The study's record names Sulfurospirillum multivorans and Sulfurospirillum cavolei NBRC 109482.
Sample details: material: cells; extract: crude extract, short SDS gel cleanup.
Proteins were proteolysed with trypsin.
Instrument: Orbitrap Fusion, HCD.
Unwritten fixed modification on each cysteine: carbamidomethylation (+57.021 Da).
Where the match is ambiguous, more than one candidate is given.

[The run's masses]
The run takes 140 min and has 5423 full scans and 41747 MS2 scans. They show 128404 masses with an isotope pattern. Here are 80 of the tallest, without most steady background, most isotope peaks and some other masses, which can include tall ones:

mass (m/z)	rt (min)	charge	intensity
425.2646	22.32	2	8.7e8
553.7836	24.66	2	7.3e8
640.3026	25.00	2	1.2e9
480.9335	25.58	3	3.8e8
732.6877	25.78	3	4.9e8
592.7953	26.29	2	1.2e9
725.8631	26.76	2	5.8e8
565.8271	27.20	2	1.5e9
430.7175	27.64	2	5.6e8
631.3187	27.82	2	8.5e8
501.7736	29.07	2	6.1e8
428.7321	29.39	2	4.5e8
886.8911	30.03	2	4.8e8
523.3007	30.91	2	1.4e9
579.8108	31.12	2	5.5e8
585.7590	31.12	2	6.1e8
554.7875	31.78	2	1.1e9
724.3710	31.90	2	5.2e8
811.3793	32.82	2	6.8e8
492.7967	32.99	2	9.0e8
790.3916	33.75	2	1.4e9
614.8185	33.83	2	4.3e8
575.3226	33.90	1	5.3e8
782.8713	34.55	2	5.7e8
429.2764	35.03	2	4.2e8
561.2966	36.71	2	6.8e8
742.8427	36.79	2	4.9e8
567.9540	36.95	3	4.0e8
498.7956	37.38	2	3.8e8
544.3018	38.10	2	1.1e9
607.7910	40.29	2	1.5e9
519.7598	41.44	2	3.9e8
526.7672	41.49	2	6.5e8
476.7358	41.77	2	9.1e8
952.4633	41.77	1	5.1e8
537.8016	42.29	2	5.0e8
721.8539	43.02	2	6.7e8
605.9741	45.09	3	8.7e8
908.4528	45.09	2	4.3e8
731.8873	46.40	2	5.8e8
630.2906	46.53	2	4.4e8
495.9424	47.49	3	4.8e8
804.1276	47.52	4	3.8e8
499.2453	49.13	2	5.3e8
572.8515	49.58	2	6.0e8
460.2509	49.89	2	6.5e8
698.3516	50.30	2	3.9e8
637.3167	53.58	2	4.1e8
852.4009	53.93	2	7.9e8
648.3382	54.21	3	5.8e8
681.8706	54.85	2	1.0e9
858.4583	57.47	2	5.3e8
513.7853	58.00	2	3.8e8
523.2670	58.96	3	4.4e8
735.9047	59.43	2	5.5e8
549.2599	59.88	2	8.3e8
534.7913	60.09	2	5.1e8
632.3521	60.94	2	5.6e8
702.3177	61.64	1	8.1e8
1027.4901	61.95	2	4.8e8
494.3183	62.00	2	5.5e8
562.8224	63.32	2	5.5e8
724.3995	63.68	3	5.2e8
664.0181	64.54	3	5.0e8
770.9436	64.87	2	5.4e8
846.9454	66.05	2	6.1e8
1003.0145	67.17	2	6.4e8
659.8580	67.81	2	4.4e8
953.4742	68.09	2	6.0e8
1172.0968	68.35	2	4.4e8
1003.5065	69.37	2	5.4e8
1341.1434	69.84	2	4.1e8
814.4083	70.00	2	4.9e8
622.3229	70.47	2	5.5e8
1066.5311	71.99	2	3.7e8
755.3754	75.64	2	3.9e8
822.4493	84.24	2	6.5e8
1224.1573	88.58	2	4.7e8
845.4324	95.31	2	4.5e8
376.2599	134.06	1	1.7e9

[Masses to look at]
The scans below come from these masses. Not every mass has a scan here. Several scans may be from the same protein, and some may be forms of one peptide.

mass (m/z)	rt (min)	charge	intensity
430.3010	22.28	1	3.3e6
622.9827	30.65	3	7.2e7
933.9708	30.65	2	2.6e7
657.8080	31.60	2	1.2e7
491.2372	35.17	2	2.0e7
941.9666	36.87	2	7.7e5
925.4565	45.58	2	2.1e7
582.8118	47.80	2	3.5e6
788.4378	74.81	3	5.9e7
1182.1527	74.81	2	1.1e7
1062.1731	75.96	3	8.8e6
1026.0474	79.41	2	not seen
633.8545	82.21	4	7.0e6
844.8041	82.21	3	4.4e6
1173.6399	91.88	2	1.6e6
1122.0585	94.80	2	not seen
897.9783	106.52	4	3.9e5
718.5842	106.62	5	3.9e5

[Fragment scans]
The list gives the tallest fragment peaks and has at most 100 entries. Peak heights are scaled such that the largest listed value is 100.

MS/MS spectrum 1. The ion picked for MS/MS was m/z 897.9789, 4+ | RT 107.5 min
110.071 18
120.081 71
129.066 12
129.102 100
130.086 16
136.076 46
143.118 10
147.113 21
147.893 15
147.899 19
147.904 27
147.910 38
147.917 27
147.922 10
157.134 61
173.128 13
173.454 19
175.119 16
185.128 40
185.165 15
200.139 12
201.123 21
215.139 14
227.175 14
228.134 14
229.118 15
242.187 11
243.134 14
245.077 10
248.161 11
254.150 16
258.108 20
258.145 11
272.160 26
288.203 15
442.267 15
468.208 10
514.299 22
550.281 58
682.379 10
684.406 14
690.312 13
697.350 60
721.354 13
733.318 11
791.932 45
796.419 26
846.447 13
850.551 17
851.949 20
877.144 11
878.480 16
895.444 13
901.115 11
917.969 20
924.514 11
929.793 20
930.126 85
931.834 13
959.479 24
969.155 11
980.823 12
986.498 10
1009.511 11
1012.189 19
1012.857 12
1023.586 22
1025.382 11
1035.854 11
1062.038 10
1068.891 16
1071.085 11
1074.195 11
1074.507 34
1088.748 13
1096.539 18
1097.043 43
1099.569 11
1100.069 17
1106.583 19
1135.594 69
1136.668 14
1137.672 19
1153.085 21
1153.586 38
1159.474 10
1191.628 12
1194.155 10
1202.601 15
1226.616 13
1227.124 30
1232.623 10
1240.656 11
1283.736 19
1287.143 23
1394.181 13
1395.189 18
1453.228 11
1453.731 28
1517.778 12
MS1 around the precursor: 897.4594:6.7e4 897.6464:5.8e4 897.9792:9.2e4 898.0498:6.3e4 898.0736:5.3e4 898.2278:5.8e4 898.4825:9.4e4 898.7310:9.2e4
Peak labels:
mz,ion
120.081,Imm-F
136.076,Imm-Y
157.134,a2
175.119,y1
185.128,b2
254.150,b3-H2O
258.145,internal-SLG
272.160,b3
442.267,b5
550.281,y4
697.350,y5
796.419,y6
877.144,b23+++
917.969,y14++
959.479,y7
969.155,y23+++
1023.586,b10
1074.507,y8
1096.539,y17++
1097.043,y17++ 13C
1135.594,b20-NH3++
1136.668,b11
1137.672,b11 13C
1153.085,y18++
1153.586,y18++ 13C
1202.601,y9
1226.616,y19++
1227.124,y19++ 13C
1283.736,b12
1453.228,y23++
1453.731,y23++ 13C
Best match: AISLGIKPENIFIEDLKEEFVKDYVFPMFR isolated at M+1 (confidence 99%)
Protein: Argininosuccinate synthase (argG, A0AA86ANM8)

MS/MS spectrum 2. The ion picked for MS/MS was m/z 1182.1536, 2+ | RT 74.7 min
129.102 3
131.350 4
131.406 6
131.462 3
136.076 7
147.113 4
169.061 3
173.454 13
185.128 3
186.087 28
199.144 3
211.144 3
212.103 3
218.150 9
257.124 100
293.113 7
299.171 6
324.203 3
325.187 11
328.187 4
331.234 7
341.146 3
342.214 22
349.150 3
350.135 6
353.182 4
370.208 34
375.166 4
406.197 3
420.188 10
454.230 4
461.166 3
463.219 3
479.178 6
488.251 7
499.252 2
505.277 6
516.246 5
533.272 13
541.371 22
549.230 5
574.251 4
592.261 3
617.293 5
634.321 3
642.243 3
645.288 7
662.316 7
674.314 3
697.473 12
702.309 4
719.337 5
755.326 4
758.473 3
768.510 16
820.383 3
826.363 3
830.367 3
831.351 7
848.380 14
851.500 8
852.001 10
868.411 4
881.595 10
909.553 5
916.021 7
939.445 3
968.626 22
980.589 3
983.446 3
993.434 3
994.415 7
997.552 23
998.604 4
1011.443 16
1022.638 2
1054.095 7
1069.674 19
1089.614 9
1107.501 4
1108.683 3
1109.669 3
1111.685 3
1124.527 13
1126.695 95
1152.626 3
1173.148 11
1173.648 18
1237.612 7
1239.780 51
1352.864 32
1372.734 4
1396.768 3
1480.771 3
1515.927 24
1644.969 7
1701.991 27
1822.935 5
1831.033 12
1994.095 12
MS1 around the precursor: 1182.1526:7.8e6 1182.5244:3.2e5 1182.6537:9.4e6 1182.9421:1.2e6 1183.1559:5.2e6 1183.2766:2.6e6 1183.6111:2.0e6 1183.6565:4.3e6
Peak labels:
mz,ion
129.102,y1-H2O
136.076,Imm-Y
147.113,y1
169.061,b2-NH3
185.128,internal-AI
186.087,b2
211.144,internal-PL
218.150,y2
257.124,b3
293.113,internal-YE
299.171,internal-NAI
331.234,y3
342.214,a4
350.135,internal-YEG
353.182,b4-NH3
370.208,b4
406.197,internal-IYE
463.219,internal-IYEG
479.178,internal-YEGE
505.277,a5
516.246,b5-NH3
533.272,b5
541.371,y5
634.321,a6
645.288,b6-NH3
662.316,b6
697.473,y6
702.309,b7-NH3
719.337,b7
758.473,y14++
768.510,y7
820.383,a8
830.367,b8-H2O
831.351,b8-NH3
848.380,b8
851.500,y16++
852.001,y16++ 13C
881.595,y8
916.021,y17++
968.626,y9
983.446,a9
993.434,b9-H2O
994.415,b9-NH3
997.552,y18++
1011.443,b9
1054.095,y19++
1069.674,y10
1089.614,y20++
1107.501,b10-NH3
1108.683,y11-H2O
1109.669,y11-NH3
1124.527,b10
1126.695,y11
1173.148,precursor-H2O++
1173.648,precursor-NH3++
1237.612,b11
1239.780,y12
1352.864,y13
1515.927,y14
1644.969,y15
1701.991,y16
1822.935,b17
1831.033,y17
1994.095,y18
Best match: ANAIYEGEYLLGTSIARPLIAK (confidence 99%)
Protein: Argininosuccinate synthase (argG, A0AA86ANM8)

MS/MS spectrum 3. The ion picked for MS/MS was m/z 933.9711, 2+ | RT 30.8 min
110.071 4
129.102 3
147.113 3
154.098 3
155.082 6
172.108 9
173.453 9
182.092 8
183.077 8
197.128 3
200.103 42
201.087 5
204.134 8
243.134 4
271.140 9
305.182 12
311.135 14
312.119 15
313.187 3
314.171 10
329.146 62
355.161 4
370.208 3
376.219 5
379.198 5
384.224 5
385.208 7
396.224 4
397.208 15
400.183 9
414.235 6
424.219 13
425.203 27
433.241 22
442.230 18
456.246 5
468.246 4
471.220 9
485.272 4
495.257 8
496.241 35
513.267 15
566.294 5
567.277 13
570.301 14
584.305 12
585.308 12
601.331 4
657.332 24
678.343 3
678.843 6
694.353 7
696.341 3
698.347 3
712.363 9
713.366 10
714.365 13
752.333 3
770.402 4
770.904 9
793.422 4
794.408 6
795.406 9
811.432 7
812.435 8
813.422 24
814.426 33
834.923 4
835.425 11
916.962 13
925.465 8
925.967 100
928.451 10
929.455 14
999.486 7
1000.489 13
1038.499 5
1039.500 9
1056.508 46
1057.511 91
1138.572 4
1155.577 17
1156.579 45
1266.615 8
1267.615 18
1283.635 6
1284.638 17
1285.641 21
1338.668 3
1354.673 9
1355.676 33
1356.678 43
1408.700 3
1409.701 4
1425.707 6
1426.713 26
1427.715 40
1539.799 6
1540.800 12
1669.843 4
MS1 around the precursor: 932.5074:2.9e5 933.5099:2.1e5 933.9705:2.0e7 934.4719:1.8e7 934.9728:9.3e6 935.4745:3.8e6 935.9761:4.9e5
Peak labels:
mz,ion
110.071,Imm-H
129.102,y1-H2O
147.113,y1
172.108,a2
182.092,b2-H2O
183.077,b2-NH3
200.103,b2
201.087,internal-AE
204.134,y2
243.134,internal-EI
271.140,internal-AAQ
305.182,y3
311.135,b3-H2O
312.119,b3-NH3
314.171,internal-AEI
329.146,b3
370.208,internal-AAQV
376.219,y4
384.224,internal-IAAQ
385.208,internal-AEIA
414.235,a4
424.219,b4-H2O
425.203,b4-NH3
433.241,y5
442.230,b4
485.272,a5
495.257,b5-H2O
496.241,b5-NH3
513.267,b5
566.294,b6-H2O
567.277,b6-NH3
570.301,y6
584.305,b6
657.332,y7
694.353,b7-H2O
712.363,b7
793.422,b8-H2O
794.408,b8-NH3
795.406,y9-H2O
811.432,b8
813.422,y9
925.465,precursor-NH3++
928.451,y10
999.486,y11
1038.499,y12-H2O
1056.508,y12
1155.577,y13
1266.615,y14-NH3
1283.635,y14
1354.673,y15
1425.707,y16
Best match: QAEIAAQVGADGVSHGATGK (confidence 99%)
Protein: Argininosuccinate synthase (argG, A0AA86ANM8)

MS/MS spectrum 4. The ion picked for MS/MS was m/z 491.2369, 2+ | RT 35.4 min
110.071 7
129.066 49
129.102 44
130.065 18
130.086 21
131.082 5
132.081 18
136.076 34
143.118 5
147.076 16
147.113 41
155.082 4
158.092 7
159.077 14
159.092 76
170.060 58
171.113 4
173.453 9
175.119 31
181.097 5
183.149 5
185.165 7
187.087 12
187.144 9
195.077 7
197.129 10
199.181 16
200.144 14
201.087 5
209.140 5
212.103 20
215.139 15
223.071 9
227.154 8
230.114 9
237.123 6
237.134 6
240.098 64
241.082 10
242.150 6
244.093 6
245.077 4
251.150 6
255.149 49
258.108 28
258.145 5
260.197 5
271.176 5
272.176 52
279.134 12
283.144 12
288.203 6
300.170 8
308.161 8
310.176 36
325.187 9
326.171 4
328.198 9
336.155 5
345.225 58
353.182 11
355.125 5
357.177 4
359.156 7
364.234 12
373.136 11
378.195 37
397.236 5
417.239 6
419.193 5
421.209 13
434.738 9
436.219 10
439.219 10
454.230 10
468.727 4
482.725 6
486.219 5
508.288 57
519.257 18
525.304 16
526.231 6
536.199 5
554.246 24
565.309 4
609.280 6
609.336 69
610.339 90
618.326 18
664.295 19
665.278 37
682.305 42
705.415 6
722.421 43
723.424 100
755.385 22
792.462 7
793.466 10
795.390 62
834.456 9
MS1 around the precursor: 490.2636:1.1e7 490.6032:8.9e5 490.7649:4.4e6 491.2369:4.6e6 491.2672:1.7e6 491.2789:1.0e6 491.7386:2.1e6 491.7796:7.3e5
Peak labels:
mz,ion
129.102,y1-H2O
130.086,y1-NH3
136.076,Imm-Y
147.113,y1
159.092,Imm-W
272.176,a2
300.170,b2
310.176,y2
355.125,internal-QDE-H2O
357.177,internal-LQD
373.136,internal-QDE
421.209,y3-H2O
439.219,y3
482.725,precursor-NH3++
486.219,internal-LQDE
526.231,b4-NH3
536.199,internal-QDEY
554.246,y4
664.295,y5-H2O
665.278,y5-NH3
682.305,y5
795.390,y6
Best match: WLQDEYK (confidence 99%)
Protein: Argininosuccinate synthase (argG, A0AA86ANM8)
Further peaks fit a co-eluting peptide: EQLTYGLR, 2+, precursor 490.26. Ions: y1 175.119, b2 258.108, y2 288.203, y3 345.225, y4 508.288, y5 609.336, y6 722.421

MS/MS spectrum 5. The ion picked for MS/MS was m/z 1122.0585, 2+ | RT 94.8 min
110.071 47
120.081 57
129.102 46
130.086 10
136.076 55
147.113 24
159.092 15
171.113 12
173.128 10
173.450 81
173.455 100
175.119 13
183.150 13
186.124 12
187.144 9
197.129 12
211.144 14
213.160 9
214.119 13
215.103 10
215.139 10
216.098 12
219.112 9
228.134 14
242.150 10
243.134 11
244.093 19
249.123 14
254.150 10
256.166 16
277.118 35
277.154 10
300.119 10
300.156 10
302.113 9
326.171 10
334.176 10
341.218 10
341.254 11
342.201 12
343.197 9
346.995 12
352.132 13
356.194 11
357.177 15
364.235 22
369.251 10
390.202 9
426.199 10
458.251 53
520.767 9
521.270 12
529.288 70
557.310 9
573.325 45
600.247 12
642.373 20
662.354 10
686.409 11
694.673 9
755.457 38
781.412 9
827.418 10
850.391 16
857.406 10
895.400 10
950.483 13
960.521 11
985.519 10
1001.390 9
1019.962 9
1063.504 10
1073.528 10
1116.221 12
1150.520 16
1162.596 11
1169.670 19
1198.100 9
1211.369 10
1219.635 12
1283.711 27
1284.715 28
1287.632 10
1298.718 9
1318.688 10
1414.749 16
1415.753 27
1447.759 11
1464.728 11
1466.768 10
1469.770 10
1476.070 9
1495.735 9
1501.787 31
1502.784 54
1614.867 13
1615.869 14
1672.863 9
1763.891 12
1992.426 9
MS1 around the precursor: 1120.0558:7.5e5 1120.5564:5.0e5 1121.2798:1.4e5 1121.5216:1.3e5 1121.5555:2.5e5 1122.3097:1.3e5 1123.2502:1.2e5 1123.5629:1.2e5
Peak labels:
mz,ion
120.081,Imm-F
136.076,Imm-Y
159.092,Imm-W
175.119,y1
249.123,a2
277.118,b2
334.176,internal-GYL
352.132,internal-MGY
458.251,y3
529.288,y4
642.373,y5
755.457,y6
1169.670,y10
1283.711,y11
1284.715,y11 13C
1414.749,y12
1415.753,y12 13C
1501.787,y13
1502.784,y13 13C
1614.867,y14
1615.869,y14 13C
Best match: FEMGYLSMNSDLVIIAPWR isolated at M+1 (confidence 99%)
Protein: Argininosuccinate synthase (argG, A0AA86ANM8)

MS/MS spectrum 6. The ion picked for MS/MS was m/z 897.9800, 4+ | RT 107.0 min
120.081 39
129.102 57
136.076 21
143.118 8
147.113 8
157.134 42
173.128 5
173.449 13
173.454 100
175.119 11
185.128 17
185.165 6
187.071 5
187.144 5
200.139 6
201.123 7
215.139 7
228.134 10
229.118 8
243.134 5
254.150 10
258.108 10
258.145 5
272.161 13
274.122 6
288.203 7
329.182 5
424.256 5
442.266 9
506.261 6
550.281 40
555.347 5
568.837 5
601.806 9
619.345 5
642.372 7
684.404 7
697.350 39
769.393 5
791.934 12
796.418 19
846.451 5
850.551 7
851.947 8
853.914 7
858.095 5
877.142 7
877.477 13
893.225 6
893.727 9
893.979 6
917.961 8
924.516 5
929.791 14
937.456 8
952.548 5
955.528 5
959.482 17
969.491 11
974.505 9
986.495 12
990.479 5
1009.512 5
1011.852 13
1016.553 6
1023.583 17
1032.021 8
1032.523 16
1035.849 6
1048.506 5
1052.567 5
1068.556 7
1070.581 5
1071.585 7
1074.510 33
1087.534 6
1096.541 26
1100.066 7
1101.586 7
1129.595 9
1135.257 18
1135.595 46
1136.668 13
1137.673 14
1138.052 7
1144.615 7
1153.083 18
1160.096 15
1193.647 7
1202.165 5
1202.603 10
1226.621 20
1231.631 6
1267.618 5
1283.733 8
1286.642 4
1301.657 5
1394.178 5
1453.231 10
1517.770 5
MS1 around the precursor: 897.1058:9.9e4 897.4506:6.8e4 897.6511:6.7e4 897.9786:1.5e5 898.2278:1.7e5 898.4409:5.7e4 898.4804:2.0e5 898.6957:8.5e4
Peak labels:
mz,ion
120.081,Imm-F
136.076,Imm-Y
157.134,a2
173.128,internal-IS-CO
175.119,y1
185.128,b2
200.139,internal-NI-CO
201.123,internal-IS
215.139,internal-IE-CO
228.134,internal-NI
229.118,internal-DL
243.134,internal-IE
254.150,b3-H2O
258.145,internal-KE
272.161,b3
424.256,b5-H2O
442.266,b5
506.261,internal-VKDY
550.281,y4
555.347,b6
568.837,b11++
601.806,y9++
642.372,b12++
697.350,y5
796.418,y6
853.914,y13++
877.142,b23+++
877.477,b23+++ 13C
893.225,precursor-H2O++++
917.961,y14++
959.482,y7
974.505,y15++
1011.852,y24+++
1023.583,b10
1032.021,y16++
1032.523,y16++ 13C
1068.556,y26+++
1070.581,b19++
1074.510,y8
1087.534,y17-H2O++
1096.541,y17++
1135.257,y28+++
1135.595,b20-NH3++
1136.668,b11
1137.673,b11 13C
1153.083,y18++
1193.647,b21++
1202.603,y9
1226.621,y19++
1283.733,b12
1453.231,y23++
Best match: AISLGIKPENIFIEDLKEEFVKDYVFPMFR isolated at M+1 (confidence 99%)
Protein: Argininosuccinate synthase (argG, A0AA86ANM8)

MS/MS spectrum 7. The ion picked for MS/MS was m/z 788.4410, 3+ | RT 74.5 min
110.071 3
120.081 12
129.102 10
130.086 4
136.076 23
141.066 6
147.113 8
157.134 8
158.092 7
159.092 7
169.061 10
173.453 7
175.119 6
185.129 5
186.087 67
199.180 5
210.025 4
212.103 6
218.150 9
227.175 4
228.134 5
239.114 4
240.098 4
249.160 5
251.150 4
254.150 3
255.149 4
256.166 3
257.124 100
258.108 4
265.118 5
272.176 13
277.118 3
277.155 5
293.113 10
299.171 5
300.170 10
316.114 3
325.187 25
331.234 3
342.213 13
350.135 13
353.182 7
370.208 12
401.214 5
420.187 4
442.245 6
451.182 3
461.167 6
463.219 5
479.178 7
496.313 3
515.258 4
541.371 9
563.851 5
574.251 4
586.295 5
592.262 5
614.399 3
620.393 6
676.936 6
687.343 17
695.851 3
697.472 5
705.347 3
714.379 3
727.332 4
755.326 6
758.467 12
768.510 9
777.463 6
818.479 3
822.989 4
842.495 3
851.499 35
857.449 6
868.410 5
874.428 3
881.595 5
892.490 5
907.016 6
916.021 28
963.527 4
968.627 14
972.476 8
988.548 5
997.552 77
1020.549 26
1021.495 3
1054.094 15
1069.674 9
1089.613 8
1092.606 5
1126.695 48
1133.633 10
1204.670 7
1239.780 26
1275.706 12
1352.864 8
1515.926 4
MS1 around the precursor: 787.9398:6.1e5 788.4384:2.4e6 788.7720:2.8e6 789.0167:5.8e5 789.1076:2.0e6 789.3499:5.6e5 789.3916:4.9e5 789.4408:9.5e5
Same neutral mass as scan 2, at another charge and at about the same time. Recurring here: that scan's y13, y14, y14++, y16++, y17++, y18++, y19++ and y20++.
Peak labels:
mz,ion
129.102,y1-H2O
130.086,y1-NH3
136.076,Imm-Y
147.113,y1
157.134,internal-AI-CO
158.092,a2
169.061,b2-NH3
185.129,internal-AI
186.087,b2
199.180,internal-LL-CO
218.150,y2
227.175,internal-LL
239.114,b3-H2O
240.098,b3-NH3
249.160,internal-IY-CO
257.124,b3
265.118,internal-YE-CO
277.155,internal-IY
293.113,internal-YE
299.171,internal-NAI
316.114,internal-EGE
331.234,y3
342.213,a4
350.135,internal-YEG
353.182,b4-NH3
370.208,b4
463.219,internal-IYEG
479.178,internal-YEGE
515.258,b5-H2O
541.371,y5
563.851,y11++
620.393,y12++
676.936,y13++
697.472,y6
758.467,y14++
768.510,y7
822.989,y15++
842.495,y16-H2O++
851.499,y16++
881.595,y8
907.016,y17-H2O++
916.021,y17++
968.627,y9
988.548,y18-H2O++
997.552,y18++
1054.094,y19++
1069.674,y10
1089.613,y20++
1126.695,y11
1239.780,y12
1352.864,y13
1515.926,y14
Best match: ANAIYEGEYLLGTSIARPLIAK (confidence 99%)
Protein: Argininosuccinate synthase (argG, A0AA86ANM8)

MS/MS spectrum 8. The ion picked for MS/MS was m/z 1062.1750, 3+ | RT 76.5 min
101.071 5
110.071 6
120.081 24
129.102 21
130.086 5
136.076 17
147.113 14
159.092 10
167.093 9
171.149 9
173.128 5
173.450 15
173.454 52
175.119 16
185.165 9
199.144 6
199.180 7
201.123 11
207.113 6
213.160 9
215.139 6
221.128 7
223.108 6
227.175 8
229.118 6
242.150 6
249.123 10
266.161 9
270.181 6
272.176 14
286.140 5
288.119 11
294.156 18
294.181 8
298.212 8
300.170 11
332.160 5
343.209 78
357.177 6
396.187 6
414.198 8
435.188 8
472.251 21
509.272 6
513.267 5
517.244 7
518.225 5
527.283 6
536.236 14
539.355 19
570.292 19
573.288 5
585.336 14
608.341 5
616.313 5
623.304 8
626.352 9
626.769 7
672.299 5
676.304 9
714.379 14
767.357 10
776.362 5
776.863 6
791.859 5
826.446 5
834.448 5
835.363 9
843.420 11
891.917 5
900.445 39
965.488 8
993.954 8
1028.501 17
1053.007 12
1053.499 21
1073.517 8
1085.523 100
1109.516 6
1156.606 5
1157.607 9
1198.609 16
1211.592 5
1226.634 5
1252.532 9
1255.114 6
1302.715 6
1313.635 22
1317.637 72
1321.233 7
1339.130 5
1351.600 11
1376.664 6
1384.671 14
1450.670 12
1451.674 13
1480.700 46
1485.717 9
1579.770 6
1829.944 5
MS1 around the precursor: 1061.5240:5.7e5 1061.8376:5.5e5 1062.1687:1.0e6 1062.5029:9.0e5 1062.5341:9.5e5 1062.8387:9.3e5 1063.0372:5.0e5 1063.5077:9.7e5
Peak labels:
mz,ion
101.071,Imm-Q
120.081,Imm-F
136.076,Imm-Y
159.092,Imm-W
171.149,internal-VV-CO
173.128,internal-VT-CO
175.119,y1
199.144,internal-VV
201.123,internal-VT
221.128,internal-TF-CO
229.118,internal-EV
242.150,internal-LQ
249.123,internal-TF
272.176,a2
286.140,internal-DIG
288.119,internal-TAD
300.170,b2
343.209,y3
357.177,internal-LQD
414.198,internal-DIGQ
435.188,internal-FTAD
472.251,y4
517.244,internal-KCEV
536.236,internal-DEYK
585.336,y5
626.769,b9++
672.299,b5
676.304,b10++
714.379,y6
767.357,b12-H2O++
776.362,b12++
776.863,b12++ 13C
835.363,b6
843.420,y7
900.445,y8
1028.501,y9
1085.523,y10
1198.609,y11
1252.532,b9
1313.635,y12
1351.600,b10
1384.671,y13
1450.670,b11
1451.674,b11 13C
1485.717,y14
Best match: WLQDEYKCEVVTFTADIGQGEELEPAR isolated at M+1 (confidence 99%)
Protein: Argininosuccinate synthase (argG, A0AA86ANM8)

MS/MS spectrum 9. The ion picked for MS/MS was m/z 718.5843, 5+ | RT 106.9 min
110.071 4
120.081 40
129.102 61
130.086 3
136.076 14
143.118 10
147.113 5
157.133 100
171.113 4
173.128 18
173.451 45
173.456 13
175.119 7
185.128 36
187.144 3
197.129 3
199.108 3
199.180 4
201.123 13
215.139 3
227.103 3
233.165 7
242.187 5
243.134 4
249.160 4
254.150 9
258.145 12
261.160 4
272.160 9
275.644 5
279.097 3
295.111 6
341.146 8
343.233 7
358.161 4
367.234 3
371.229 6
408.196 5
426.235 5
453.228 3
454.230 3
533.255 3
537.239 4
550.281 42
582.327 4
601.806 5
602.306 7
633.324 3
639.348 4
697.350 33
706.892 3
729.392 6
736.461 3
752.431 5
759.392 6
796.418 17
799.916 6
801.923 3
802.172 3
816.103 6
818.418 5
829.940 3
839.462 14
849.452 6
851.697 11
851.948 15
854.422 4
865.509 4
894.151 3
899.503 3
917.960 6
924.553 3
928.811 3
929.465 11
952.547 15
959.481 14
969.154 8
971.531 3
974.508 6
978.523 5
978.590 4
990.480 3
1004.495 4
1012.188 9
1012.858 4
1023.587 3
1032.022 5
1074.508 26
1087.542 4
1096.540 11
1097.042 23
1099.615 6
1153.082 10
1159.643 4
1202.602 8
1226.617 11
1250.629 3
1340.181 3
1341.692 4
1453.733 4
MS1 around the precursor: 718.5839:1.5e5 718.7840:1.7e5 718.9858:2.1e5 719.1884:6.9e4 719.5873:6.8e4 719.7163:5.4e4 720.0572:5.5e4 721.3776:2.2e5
Peak labels:
mz,ion
120.081,Imm-F
136.076,Imm-Y
143.118,internal-LG-CO
157.133,a2
171.113,internal-LG
173.128,internal-IS-CO
175.119,y1
185.128,b2
199.108,internal-PE-CO
201.123,internal-IS
215.139,internal-IE-CO
227.103,internal-PE
233.165,internal-IF-CO
242.187,internal-IK
243.134,internal-IE
254.150,b3-H2O
258.145,internal-KE
261.160,internal-IF
272.160,b3
275.644,y4++
279.097,internal-DY
341.146,internal-PEN
358.161,internal-IED
367.234,b4-H2O
371.229,internal-LKE
453.228,y3
454.230,internal-PENI
533.255,y4-NH3
550.281,y4
601.806,y9++
602.306,y9++ 13C
697.350,y5
796.418,y6
917.960,y14++
959.481,y7
969.154,y23+++
974.508,y15++
1023.587,b10
1032.022,y16++
1074.508,y8
1087.542,y17-H2O++
1096.540,y17++
1097.042,y17++ 13C
1153.082,y18++
1202.602,y9
1226.617,y19++
1340.181,y21++
Best match: AISLGIKPENIFIEDLKEEFVKDYVFPMFR isolated at M+1 (confidence 99%)
Protein: Argininosuccinate synthase (argG, A0AA86ANM8)

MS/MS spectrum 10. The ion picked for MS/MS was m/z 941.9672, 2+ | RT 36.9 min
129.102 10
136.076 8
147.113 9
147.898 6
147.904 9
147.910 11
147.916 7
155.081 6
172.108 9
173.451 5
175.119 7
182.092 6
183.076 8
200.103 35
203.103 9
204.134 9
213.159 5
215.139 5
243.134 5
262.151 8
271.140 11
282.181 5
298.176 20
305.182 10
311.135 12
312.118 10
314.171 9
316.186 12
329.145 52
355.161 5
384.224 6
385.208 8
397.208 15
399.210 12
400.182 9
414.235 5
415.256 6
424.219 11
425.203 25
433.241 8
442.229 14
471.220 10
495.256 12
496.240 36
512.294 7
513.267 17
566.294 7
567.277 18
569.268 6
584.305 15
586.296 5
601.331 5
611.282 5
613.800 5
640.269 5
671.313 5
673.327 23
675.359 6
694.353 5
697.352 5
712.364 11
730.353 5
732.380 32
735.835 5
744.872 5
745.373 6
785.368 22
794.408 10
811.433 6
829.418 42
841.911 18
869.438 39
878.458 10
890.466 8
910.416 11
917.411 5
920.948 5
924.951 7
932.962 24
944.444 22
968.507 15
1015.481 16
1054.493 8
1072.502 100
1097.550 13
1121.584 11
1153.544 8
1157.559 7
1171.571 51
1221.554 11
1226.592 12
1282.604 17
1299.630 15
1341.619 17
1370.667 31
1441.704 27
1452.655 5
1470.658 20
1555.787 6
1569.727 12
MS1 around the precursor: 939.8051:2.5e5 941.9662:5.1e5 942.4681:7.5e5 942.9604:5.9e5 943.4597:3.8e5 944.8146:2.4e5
Relative to scan 3, this peptide measures about 15.99 Da heavier. Shared peaks include that scan's b5, b6, b7, b8, y1, y2, y3 and y5. Moved by the same mass: scan 3's y6 to 586.296, y7 to 673.327, y9 to 829.418, y10 to 944.444, y11 to 1015.481.
Peak labels:
mz,ion
129.102,y1-H2O
147.113,y1
172.108,a2
182.092,b2-H2O
183.076,b2-NH3
200.103,b2
204.134,y2
215.139,internal-EI-CO
243.134,internal-EI
271.140,internal-AAQ
305.182,y3
311.135,b3-H2O
312.118,b3-NH3
314.171,internal-AEI
329.145,b3
384.224,internal-IAAQ
385.208,internal-AEIA
414.235,a4
424.219,b4-H2O
425.203,b4-NH3
433.241,y5
442.229,b4
495.256,b5-H2O
496.240,b5-NH3
513.267,b5
566.294,b6-H2O
567.277,b6-NH3
569.268,y6-NH3
584.305,b6
586.296,y6
673.327,y7
694.353,b7-H2O
712.364,b7
794.408,b8-NH3
811.433,b8
829.418,y9
932.962,precursor-H2O++
944.444,y10
1015.481,y11
1054.493,y12-H2O
1072.502,y12
1171.571,y13
1282.604,y14-NH3
1299.630,y14
1370.667,y15
1441.704,y16
Best match: QAEIAAQVGADGVSH[Oxidation]GATGK (confidence 75%)
Protein: Argininosuccinate synthase (argG, A0AA86ANM8), if the peptide is right

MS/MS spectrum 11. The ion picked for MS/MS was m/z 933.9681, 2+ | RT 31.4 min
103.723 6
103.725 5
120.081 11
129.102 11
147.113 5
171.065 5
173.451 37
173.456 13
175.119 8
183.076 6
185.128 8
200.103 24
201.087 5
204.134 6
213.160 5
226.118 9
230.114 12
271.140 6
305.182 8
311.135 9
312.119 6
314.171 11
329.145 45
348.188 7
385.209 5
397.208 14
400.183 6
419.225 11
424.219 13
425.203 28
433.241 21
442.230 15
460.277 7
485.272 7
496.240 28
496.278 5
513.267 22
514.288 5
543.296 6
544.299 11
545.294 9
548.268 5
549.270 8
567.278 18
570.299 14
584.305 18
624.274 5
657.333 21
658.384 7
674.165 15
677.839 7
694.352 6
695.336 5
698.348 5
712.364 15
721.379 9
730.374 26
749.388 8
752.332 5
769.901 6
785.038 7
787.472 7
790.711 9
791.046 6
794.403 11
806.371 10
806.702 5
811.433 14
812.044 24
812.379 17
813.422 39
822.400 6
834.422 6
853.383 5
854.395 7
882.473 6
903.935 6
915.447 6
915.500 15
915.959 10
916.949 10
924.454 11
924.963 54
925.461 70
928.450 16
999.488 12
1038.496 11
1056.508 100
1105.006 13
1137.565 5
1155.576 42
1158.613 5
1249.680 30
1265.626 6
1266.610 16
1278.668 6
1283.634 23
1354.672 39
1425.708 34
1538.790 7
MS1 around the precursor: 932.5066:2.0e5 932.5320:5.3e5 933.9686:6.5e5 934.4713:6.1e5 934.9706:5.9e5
Same precursor as scan 3. The peaks in common include scan 3's y9, y10, y11, y12, y13, y14, y15 and y16.
Peak labels:
mz,ion
129.102,y1-H2O
147.113,y1
183.076,b2-NH3
185.128,internal-IA
200.103,b2
201.087,internal-AE
204.134,y2
230.114,internal-GAT
271.140,internal-AAQ
305.182,y3
311.135,b3-H2O
312.119,b3-NH3
314.171,internal-AEI
329.145,b3
385.209,internal-AEIA
424.219,b4-H2O
425.203,b4-NH3
433.241,y5
442.230,b4
485.272,a5
496.240,b5-NH3
513.267,b5
567.278,b6-NH3
570.299,y6
584.305,b6
657.333,y7
677.839,y15++
694.352,b7-H2O
695.336,b7-NH3
712.364,b7
769.901,y17++
794.403,b8-NH3
811.433,b8
813.422,y9
834.422,y18++
924.963,precursor-H2O++
925.461,precursor-NH3++
928.450,y10
999.488,y11
1038.496,y12-H2O
1056.508,y12
1137.565,y13-H2O
1155.576,y13
1265.626,y14-H2O
1266.610,y14-NH3
1283.634,y14
1354.672,y15
1425.708,y16
1538.790,y17
Best match: QAEIAAQVGADGVSHGATGK (confidence 99%)
Protein: Argininosuccinate synthase (argG, A0AA86ANM8)

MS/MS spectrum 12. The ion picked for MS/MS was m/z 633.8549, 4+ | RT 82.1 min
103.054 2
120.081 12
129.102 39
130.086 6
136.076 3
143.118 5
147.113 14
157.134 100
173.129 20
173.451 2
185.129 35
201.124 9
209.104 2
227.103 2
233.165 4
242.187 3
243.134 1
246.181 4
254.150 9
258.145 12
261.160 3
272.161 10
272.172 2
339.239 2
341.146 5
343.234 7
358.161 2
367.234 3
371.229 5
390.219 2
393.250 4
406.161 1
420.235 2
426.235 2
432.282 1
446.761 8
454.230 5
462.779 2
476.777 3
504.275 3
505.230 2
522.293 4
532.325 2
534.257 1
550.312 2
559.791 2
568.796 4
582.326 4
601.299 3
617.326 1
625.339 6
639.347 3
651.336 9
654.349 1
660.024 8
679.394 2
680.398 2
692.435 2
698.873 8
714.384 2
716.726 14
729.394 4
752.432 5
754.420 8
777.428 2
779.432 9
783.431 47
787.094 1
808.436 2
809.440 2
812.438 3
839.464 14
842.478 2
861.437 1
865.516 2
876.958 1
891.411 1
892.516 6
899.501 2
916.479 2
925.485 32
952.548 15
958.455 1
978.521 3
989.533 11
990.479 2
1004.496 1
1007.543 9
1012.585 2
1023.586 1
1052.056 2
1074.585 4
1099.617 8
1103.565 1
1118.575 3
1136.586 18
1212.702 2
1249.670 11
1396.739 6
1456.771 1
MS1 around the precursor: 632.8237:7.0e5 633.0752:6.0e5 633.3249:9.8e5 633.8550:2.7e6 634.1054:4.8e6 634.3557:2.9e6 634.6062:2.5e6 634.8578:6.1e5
Peak labels:
mz,ion
120.081,Imm-F
129.102,y1-H2O
130.086,y1-NH3
147.113,y1
157.134,a2
173.129,internal-IS-CO
185.129,b2
201.124,internal-IS
227.103,internal-PE
233.165,internal-IF-CO
242.187,internal-IK
243.134,internal-IE
246.181,y2
254.150,b3-H2O
258.145,internal-KE
261.160,internal-IF
272.161,b3
339.239,internal-IKP
341.146,internal-PEN
358.161,internal-IED
367.234,b4-H2O
371.229,internal-LKE
390.219,y6++
393.250,y3
406.161,internal-EEF
446.761,y7++
454.230,internal-PENI
504.275,y8++
505.230,internal-FIED
522.293,y4
534.257,internal-KEEF
559.791,y9-H2O++
568.796,y9++
601.299,internal-PENIF
617.326,y15+++
625.339,y10++
651.336,y5
660.024,y16+++
698.873,y11++
714.384,internal-PENIFI
716.726,y18+++
754.420,y19+++
779.432,y6
783.431,y20+++
812.438,y13++
876.958,y14++
892.516,y7
916.479,y15-H2O++
925.485,y15++
989.533,y16++
1007.543,y8
1023.586,b10
1074.585,y18++
1118.575,y9-H2O
1136.586,y9
1249.670,y10
1396.739,y11
Best match: AISLGIKPENIFIEDLKEEFVK (confidence 99%)
Protein: Argininosuccinate synthase (argG, A0AA86ANM8)

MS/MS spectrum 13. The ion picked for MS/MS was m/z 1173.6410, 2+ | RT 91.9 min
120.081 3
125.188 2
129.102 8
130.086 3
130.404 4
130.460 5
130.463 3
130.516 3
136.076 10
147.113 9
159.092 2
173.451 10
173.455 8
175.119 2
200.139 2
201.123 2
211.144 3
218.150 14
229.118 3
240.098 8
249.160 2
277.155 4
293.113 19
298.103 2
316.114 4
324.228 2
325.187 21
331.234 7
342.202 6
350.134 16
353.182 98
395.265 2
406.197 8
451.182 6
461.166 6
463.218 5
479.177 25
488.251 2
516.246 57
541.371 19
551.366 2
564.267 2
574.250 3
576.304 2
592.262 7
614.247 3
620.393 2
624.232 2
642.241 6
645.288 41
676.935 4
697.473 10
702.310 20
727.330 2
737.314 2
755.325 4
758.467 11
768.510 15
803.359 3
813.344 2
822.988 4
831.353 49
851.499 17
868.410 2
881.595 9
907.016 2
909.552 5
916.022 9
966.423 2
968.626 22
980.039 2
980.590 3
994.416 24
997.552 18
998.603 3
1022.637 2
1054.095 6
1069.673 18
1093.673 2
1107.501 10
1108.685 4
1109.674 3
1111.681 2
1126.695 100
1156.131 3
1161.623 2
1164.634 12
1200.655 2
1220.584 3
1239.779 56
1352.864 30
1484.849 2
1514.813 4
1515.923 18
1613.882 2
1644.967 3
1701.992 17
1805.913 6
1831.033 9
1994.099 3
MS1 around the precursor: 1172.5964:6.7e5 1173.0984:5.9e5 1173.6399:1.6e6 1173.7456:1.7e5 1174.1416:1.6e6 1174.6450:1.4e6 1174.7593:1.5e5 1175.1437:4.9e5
Against scan 2, the neutral mass is about 17.03 Da lighter. The peaks in common include scan 2's y15, y16, y16++, y17, y17++, y18, y18++ and y19++. Moved by the same mass: that scan's b3 to 240.098, b4 to 353.182, b5 to 516.246, b6 to 645.288, b7 to 702.310.
Peak labels:
mz,ion
129.102,y1-H2O
130.086,y1-NH3
136.076,Imm-Y
147.113,y1
200.139,y2-H2O
201.123,y2-NH3
211.144,internal-PL
218.150,y2
240.098,b3
249.160,internal-IY-CO
277.155,internal-IY
293.113,internal-YE
298.103,internal-EGE-H2O
316.114,internal-EGE
324.228,internal-PLI
325.187,a4
331.234,y3
350.134,internal-YEG
353.182,b4
395.265,internal-PLIA
406.197,internal-IYE
463.218,internal-IYEG
479.177,internal-YEGE
488.251,a5
516.246,b5
541.371,y5
620.393,y12++
645.288,b6
676.935,y13++
697.473,y6
702.310,b7
758.467,y14++
768.510,y7
803.359,a8
813.344,b8-H2O
822.988,y15++
831.353,b8
851.499,y16++
881.595,y8
907.016,y17-H2O++
916.022,y17++
966.423,a9
968.626,y9
994.416,b9
997.552,y18++
1054.095,y19++
1069.673,y10
1107.501,b10
1108.685,y11-H2O
1109.674,y11-NH3
1126.695,y11
1164.634,precursor-H2O++
1220.584,b11
1239.779,y12
1352.864,y13
1515.923,y14
1644.967,y15
1701.992,y16
1805.913,b17
1831.033,y17
1994.099,y18
Best match: AN[Ammonia-loss]AIYEGEYLLGTSIARPLIAK (confidence 70%)
Protein: Argininosuccinate synthase (argG, A0AA86ANM8), if the peptide is right

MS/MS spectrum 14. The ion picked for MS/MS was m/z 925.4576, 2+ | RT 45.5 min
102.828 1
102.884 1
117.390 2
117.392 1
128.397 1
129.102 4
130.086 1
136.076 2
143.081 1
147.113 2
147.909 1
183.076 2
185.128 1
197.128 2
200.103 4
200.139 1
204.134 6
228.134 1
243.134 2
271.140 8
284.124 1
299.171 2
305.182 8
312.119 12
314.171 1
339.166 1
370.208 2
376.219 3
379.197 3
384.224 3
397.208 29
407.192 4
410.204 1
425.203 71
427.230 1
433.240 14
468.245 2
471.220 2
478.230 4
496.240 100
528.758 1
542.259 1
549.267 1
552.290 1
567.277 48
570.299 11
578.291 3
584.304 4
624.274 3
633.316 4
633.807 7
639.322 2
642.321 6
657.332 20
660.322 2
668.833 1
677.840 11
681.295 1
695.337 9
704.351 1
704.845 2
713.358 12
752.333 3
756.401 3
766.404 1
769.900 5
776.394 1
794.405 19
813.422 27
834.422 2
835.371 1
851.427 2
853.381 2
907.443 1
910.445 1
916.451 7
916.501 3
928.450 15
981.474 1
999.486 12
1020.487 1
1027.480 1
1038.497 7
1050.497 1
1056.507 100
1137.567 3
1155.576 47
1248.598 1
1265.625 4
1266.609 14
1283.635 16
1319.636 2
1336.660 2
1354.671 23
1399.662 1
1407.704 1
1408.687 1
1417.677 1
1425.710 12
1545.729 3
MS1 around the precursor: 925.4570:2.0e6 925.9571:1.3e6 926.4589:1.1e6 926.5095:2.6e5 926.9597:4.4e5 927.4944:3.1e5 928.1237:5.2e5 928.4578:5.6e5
Compared with scan 11, this peptide measures about 17.02 Da lighter. Recurring here: scan 11's y12, y13, y14, y15, y15++, y16, y17++ and y18++. Moved by the same mass: that scan's b2 to 183.076, b3 to 312.119, b4 to 425.203, b5 to 496.240, b6 to 567.277.
Peak labels:
mz,ion
129.102,y1-H2O
130.086,y1-NH3
143.081,internal-AA
147.113,y1
183.076,b2
185.128,internal-IA
200.103,internal-AQ
200.139,internal-QV-CO
204.134,y2
228.134,internal-QV
243.134,internal-EI
271.140,internal-AAQ
284.124,a3
299.171,internal-AQV
305.182,y3
312.119,b3
314.171,internal-AEI
370.208,internal-AAQV
376.219,y4
384.224,internal-IAAQ
397.208,a4
407.192,b4-H2O
425.203,b4
433.240,y5
468.245,a5
478.230,b5-H2O
496.240,b5
528.758,y12++
549.267,b6-H2O
552.290,y6-H2O
567.277,b6
570.299,y6
578.291,y13++
633.316,y14-H2O++
633.807,y14-NH3++
639.322,y7-H2O
642.321,y14++
657.332,y7
668.833,y15-H2O++
677.840,y15++
695.337,b7
704.351,y16-H2O++
704.845,y16-NH3++
713.358,y16++
756.401,y8
769.900,y17++
776.394,b8-H2O
794.405,b8
813.422,y9
834.422,y18++
851.427,b9
910.445,y10-H2O
916.451,precursor-H2O++
928.450,y10
981.474,y11-H2O
999.486,y11
1038.497,y12-H2O
1056.507,y12
1137.567,y13-H2O
1155.576,y13
1265.625,y14-H2O
1266.609,y14-NH3
1283.635,y14
1336.660,y15-H2O
1354.671,y15
1399.662,b15-H2O
1407.704,y16-H2O
1408.687,y16-NH3
1417.677,b15
1425.710,y16
1545.729,b17
Best match: [Gln->pyro-Glu]-QAEIAAQVGADGVSHGATGK (confidence 99%)
Protein: Argininosuccinate synthase (argG, A0AA86ANM8)

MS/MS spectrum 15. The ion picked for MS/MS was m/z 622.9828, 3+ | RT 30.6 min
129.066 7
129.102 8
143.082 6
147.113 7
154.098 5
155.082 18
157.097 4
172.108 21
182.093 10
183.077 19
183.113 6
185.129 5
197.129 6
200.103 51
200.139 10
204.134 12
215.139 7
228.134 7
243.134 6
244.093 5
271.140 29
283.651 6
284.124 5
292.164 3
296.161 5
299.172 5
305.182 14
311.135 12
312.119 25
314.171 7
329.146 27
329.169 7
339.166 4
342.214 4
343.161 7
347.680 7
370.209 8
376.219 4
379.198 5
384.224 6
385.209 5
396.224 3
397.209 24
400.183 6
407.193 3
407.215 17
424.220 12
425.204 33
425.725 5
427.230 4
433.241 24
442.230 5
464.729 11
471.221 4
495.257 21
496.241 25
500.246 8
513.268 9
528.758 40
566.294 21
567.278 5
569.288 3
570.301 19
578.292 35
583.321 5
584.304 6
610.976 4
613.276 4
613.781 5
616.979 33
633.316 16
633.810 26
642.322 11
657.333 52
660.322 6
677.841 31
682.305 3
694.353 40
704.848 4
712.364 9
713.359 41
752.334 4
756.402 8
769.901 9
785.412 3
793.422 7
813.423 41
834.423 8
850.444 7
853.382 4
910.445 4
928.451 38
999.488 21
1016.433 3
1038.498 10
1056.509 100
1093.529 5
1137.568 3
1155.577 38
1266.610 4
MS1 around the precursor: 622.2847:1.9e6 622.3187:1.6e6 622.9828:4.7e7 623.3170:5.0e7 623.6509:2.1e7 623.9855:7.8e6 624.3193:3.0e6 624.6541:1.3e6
The same neutral mass as scan 3, at another charge and at about the same time. Recurring here: that scan's y5, y6, y7, y9, y10, y11, y12 and y13.
Peak labels:
mz,ion
129.066,internal-GA
129.102,y1-H2O
143.082,internal-AA
147.113,y1
157.097,internal-VG
172.108,a2
182.093,b2-H2O
183.077,b2-NH3
185.129,internal-IA
200.103,b2
200.139,internal-QV-CO
204.134,y2
215.139,internal-EI-CO
228.134,internal-QV
243.134,internal-EI
244.093,internal-GAD
271.140,internal-AAQ
296.161,internal-AEI-H2O
299.172,internal-AQV
305.182,y3
311.135,b3-H2O
312.119,b3-NH3
314.171,internal-AEI
329.146,b3
329.169,y7++
343.161,internal-VGAD
370.209,internal-AAQV
376.219,y4
384.224,internal-IAAQ
385.209,internal-AEIA
407.215,y9++
424.220,b4-H2O
425.204,b4-NH3
433.241,y5
442.230,b4
464.729,y10++
495.257,b5-H2O
496.241,b5-NH3
500.246,y11++
513.268,b5
528.758,y12++
566.294,b6-H2O
567.278,b6-NH3
569.288,y13-H2O++
570.301,y6
578.292,y13++
584.304,b6
616.979,precursor-H2O+++
633.316,y14-H2O++
633.810,y14-NH3++
642.322,y14++
657.333,y7
677.841,y15++
694.353,b7-H2O
704.848,y16-NH3++
712.364,b7
713.359,y16++
756.402,y8
769.901,y17++
793.422,b8-H2O
813.423,y9
834.423,y18++
850.444,b9-H2O
910.445,y10-H2O
928.451,y10
999.488,y11
1038.498,y12-H2O
1056.509,y12
1093.529,b12-H2O
1137.568,y13-H2O
1155.577,y13
1266.610,y14-NH3
Best match: QAEIAAQVGADGVSHGATGK (confidence 99%)
Protein: Argininosuccinate synthase (argG, A0AA86ANM8)

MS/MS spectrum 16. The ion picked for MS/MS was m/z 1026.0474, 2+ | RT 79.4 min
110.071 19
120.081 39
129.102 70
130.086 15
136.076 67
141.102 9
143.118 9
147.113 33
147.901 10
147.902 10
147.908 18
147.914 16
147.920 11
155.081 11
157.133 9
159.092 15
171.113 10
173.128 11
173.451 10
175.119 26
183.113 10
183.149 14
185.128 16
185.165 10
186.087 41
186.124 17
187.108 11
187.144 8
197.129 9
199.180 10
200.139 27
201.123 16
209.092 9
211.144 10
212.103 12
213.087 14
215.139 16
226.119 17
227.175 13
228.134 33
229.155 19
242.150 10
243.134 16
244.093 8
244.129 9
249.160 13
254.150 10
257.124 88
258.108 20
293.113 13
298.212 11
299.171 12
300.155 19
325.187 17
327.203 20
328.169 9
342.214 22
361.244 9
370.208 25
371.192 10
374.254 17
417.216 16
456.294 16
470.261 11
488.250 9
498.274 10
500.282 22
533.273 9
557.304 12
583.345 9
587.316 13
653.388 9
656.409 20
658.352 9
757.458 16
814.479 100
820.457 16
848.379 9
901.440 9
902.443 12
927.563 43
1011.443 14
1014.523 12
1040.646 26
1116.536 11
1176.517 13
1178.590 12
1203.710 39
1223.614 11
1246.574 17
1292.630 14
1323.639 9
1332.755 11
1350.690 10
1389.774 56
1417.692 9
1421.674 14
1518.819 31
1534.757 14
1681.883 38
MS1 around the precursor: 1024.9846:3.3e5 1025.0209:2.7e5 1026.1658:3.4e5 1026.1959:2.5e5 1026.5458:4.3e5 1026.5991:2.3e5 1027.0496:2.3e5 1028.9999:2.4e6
Against scan 2, the neutral mass is about 312.21 Da lighter. Shared peaks include scan 2's b2, b3, b4, b5, b8 and b9. Shifted by that mass: scan 2's y5 to 229.155 (y2 here), y7 to 456.294 (y4 here), y9 to 656.409 (y6 here), y10 to 757.458 (y7 here), y11 to 814.479 (y8 here).
Peak labels:
mz,ion
136.076,Imm-Y
186.087,b2
211.144,y2-H2O
229.155,y2
257.124,b3
299.171,internal-NAI
342.214,a4
370.208,b4
456.294,y4
533.273,b5
656.409,y6
757.458,y7
814.479,y8
848.379,b8
927.563,y9
1011.443,b9
1040.646,y10
1203.710,y11
1332.755,y12
1389.774,y13
1518.819,y14
1681.883,y15
Best match: ANAIYEGEYLLGTSIARPL (confidence 99%)
Protein: Argininosuccinate synthase (argG, A0AA86ANM8)

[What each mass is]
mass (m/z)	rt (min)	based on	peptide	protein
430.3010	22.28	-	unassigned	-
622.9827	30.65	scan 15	QAEIAAQVGADGVSHGATGK	argG
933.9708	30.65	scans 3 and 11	QAEIAAQVGADGVSHGATGK	argG
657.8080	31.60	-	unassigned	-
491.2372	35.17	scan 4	WLQDEYK	argG
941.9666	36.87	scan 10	QAEIAAQVGADGVSH[Oxidation]GATGK (uncertain)	argG, if the peptide is right
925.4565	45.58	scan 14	[Gln->pyro-Glu]-QAEIAAQVGADGVSHGATGK	argG
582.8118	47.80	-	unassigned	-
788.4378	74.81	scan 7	ANAIYEGEYLLGTSIARPLIAK	argG
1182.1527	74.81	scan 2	ANAIYEGEYLLGTSIARPLIAK	argG
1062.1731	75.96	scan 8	WLQDEYKCEVVTFTADIGQGEELEPAR isolated at M+1	argG
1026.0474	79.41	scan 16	ANAIYEGEYLLGTSIARPL	argG
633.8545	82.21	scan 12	AISLGIKPENIFIEDLKEEFVK	argG
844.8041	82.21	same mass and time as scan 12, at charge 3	AISLGIKPENIFIEDLKEEFVK	argG
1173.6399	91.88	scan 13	AN[Ammonia-loss]AIYEGEYLLGTSIARPLIAK (uncertain)	argG, if the peptide is right
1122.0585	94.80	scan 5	FEMGYLSMNSDLVIIAPWR isolated at M+1	argG
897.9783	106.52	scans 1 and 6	AISLGIKPENIFIEDLKEEFVKDYVFPMFR isolated at M+1	argG
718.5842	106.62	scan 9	AISLGIKPENIFIEDLKEEFVKDYVFPMFR isolated at M+1	argG

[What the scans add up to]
- Scans 1, 2, 3, 4, 5, 6, 7, 8, 9, 11, 12, 14, 15 and 16: 8 peptides of Argininosuccinate synthase (argG, A0AA86ANM8). These scans cover residues 24-50, 53-104, 106-125 and 132-150 of its 409 residues. Scans 10 and 13 may belong here too.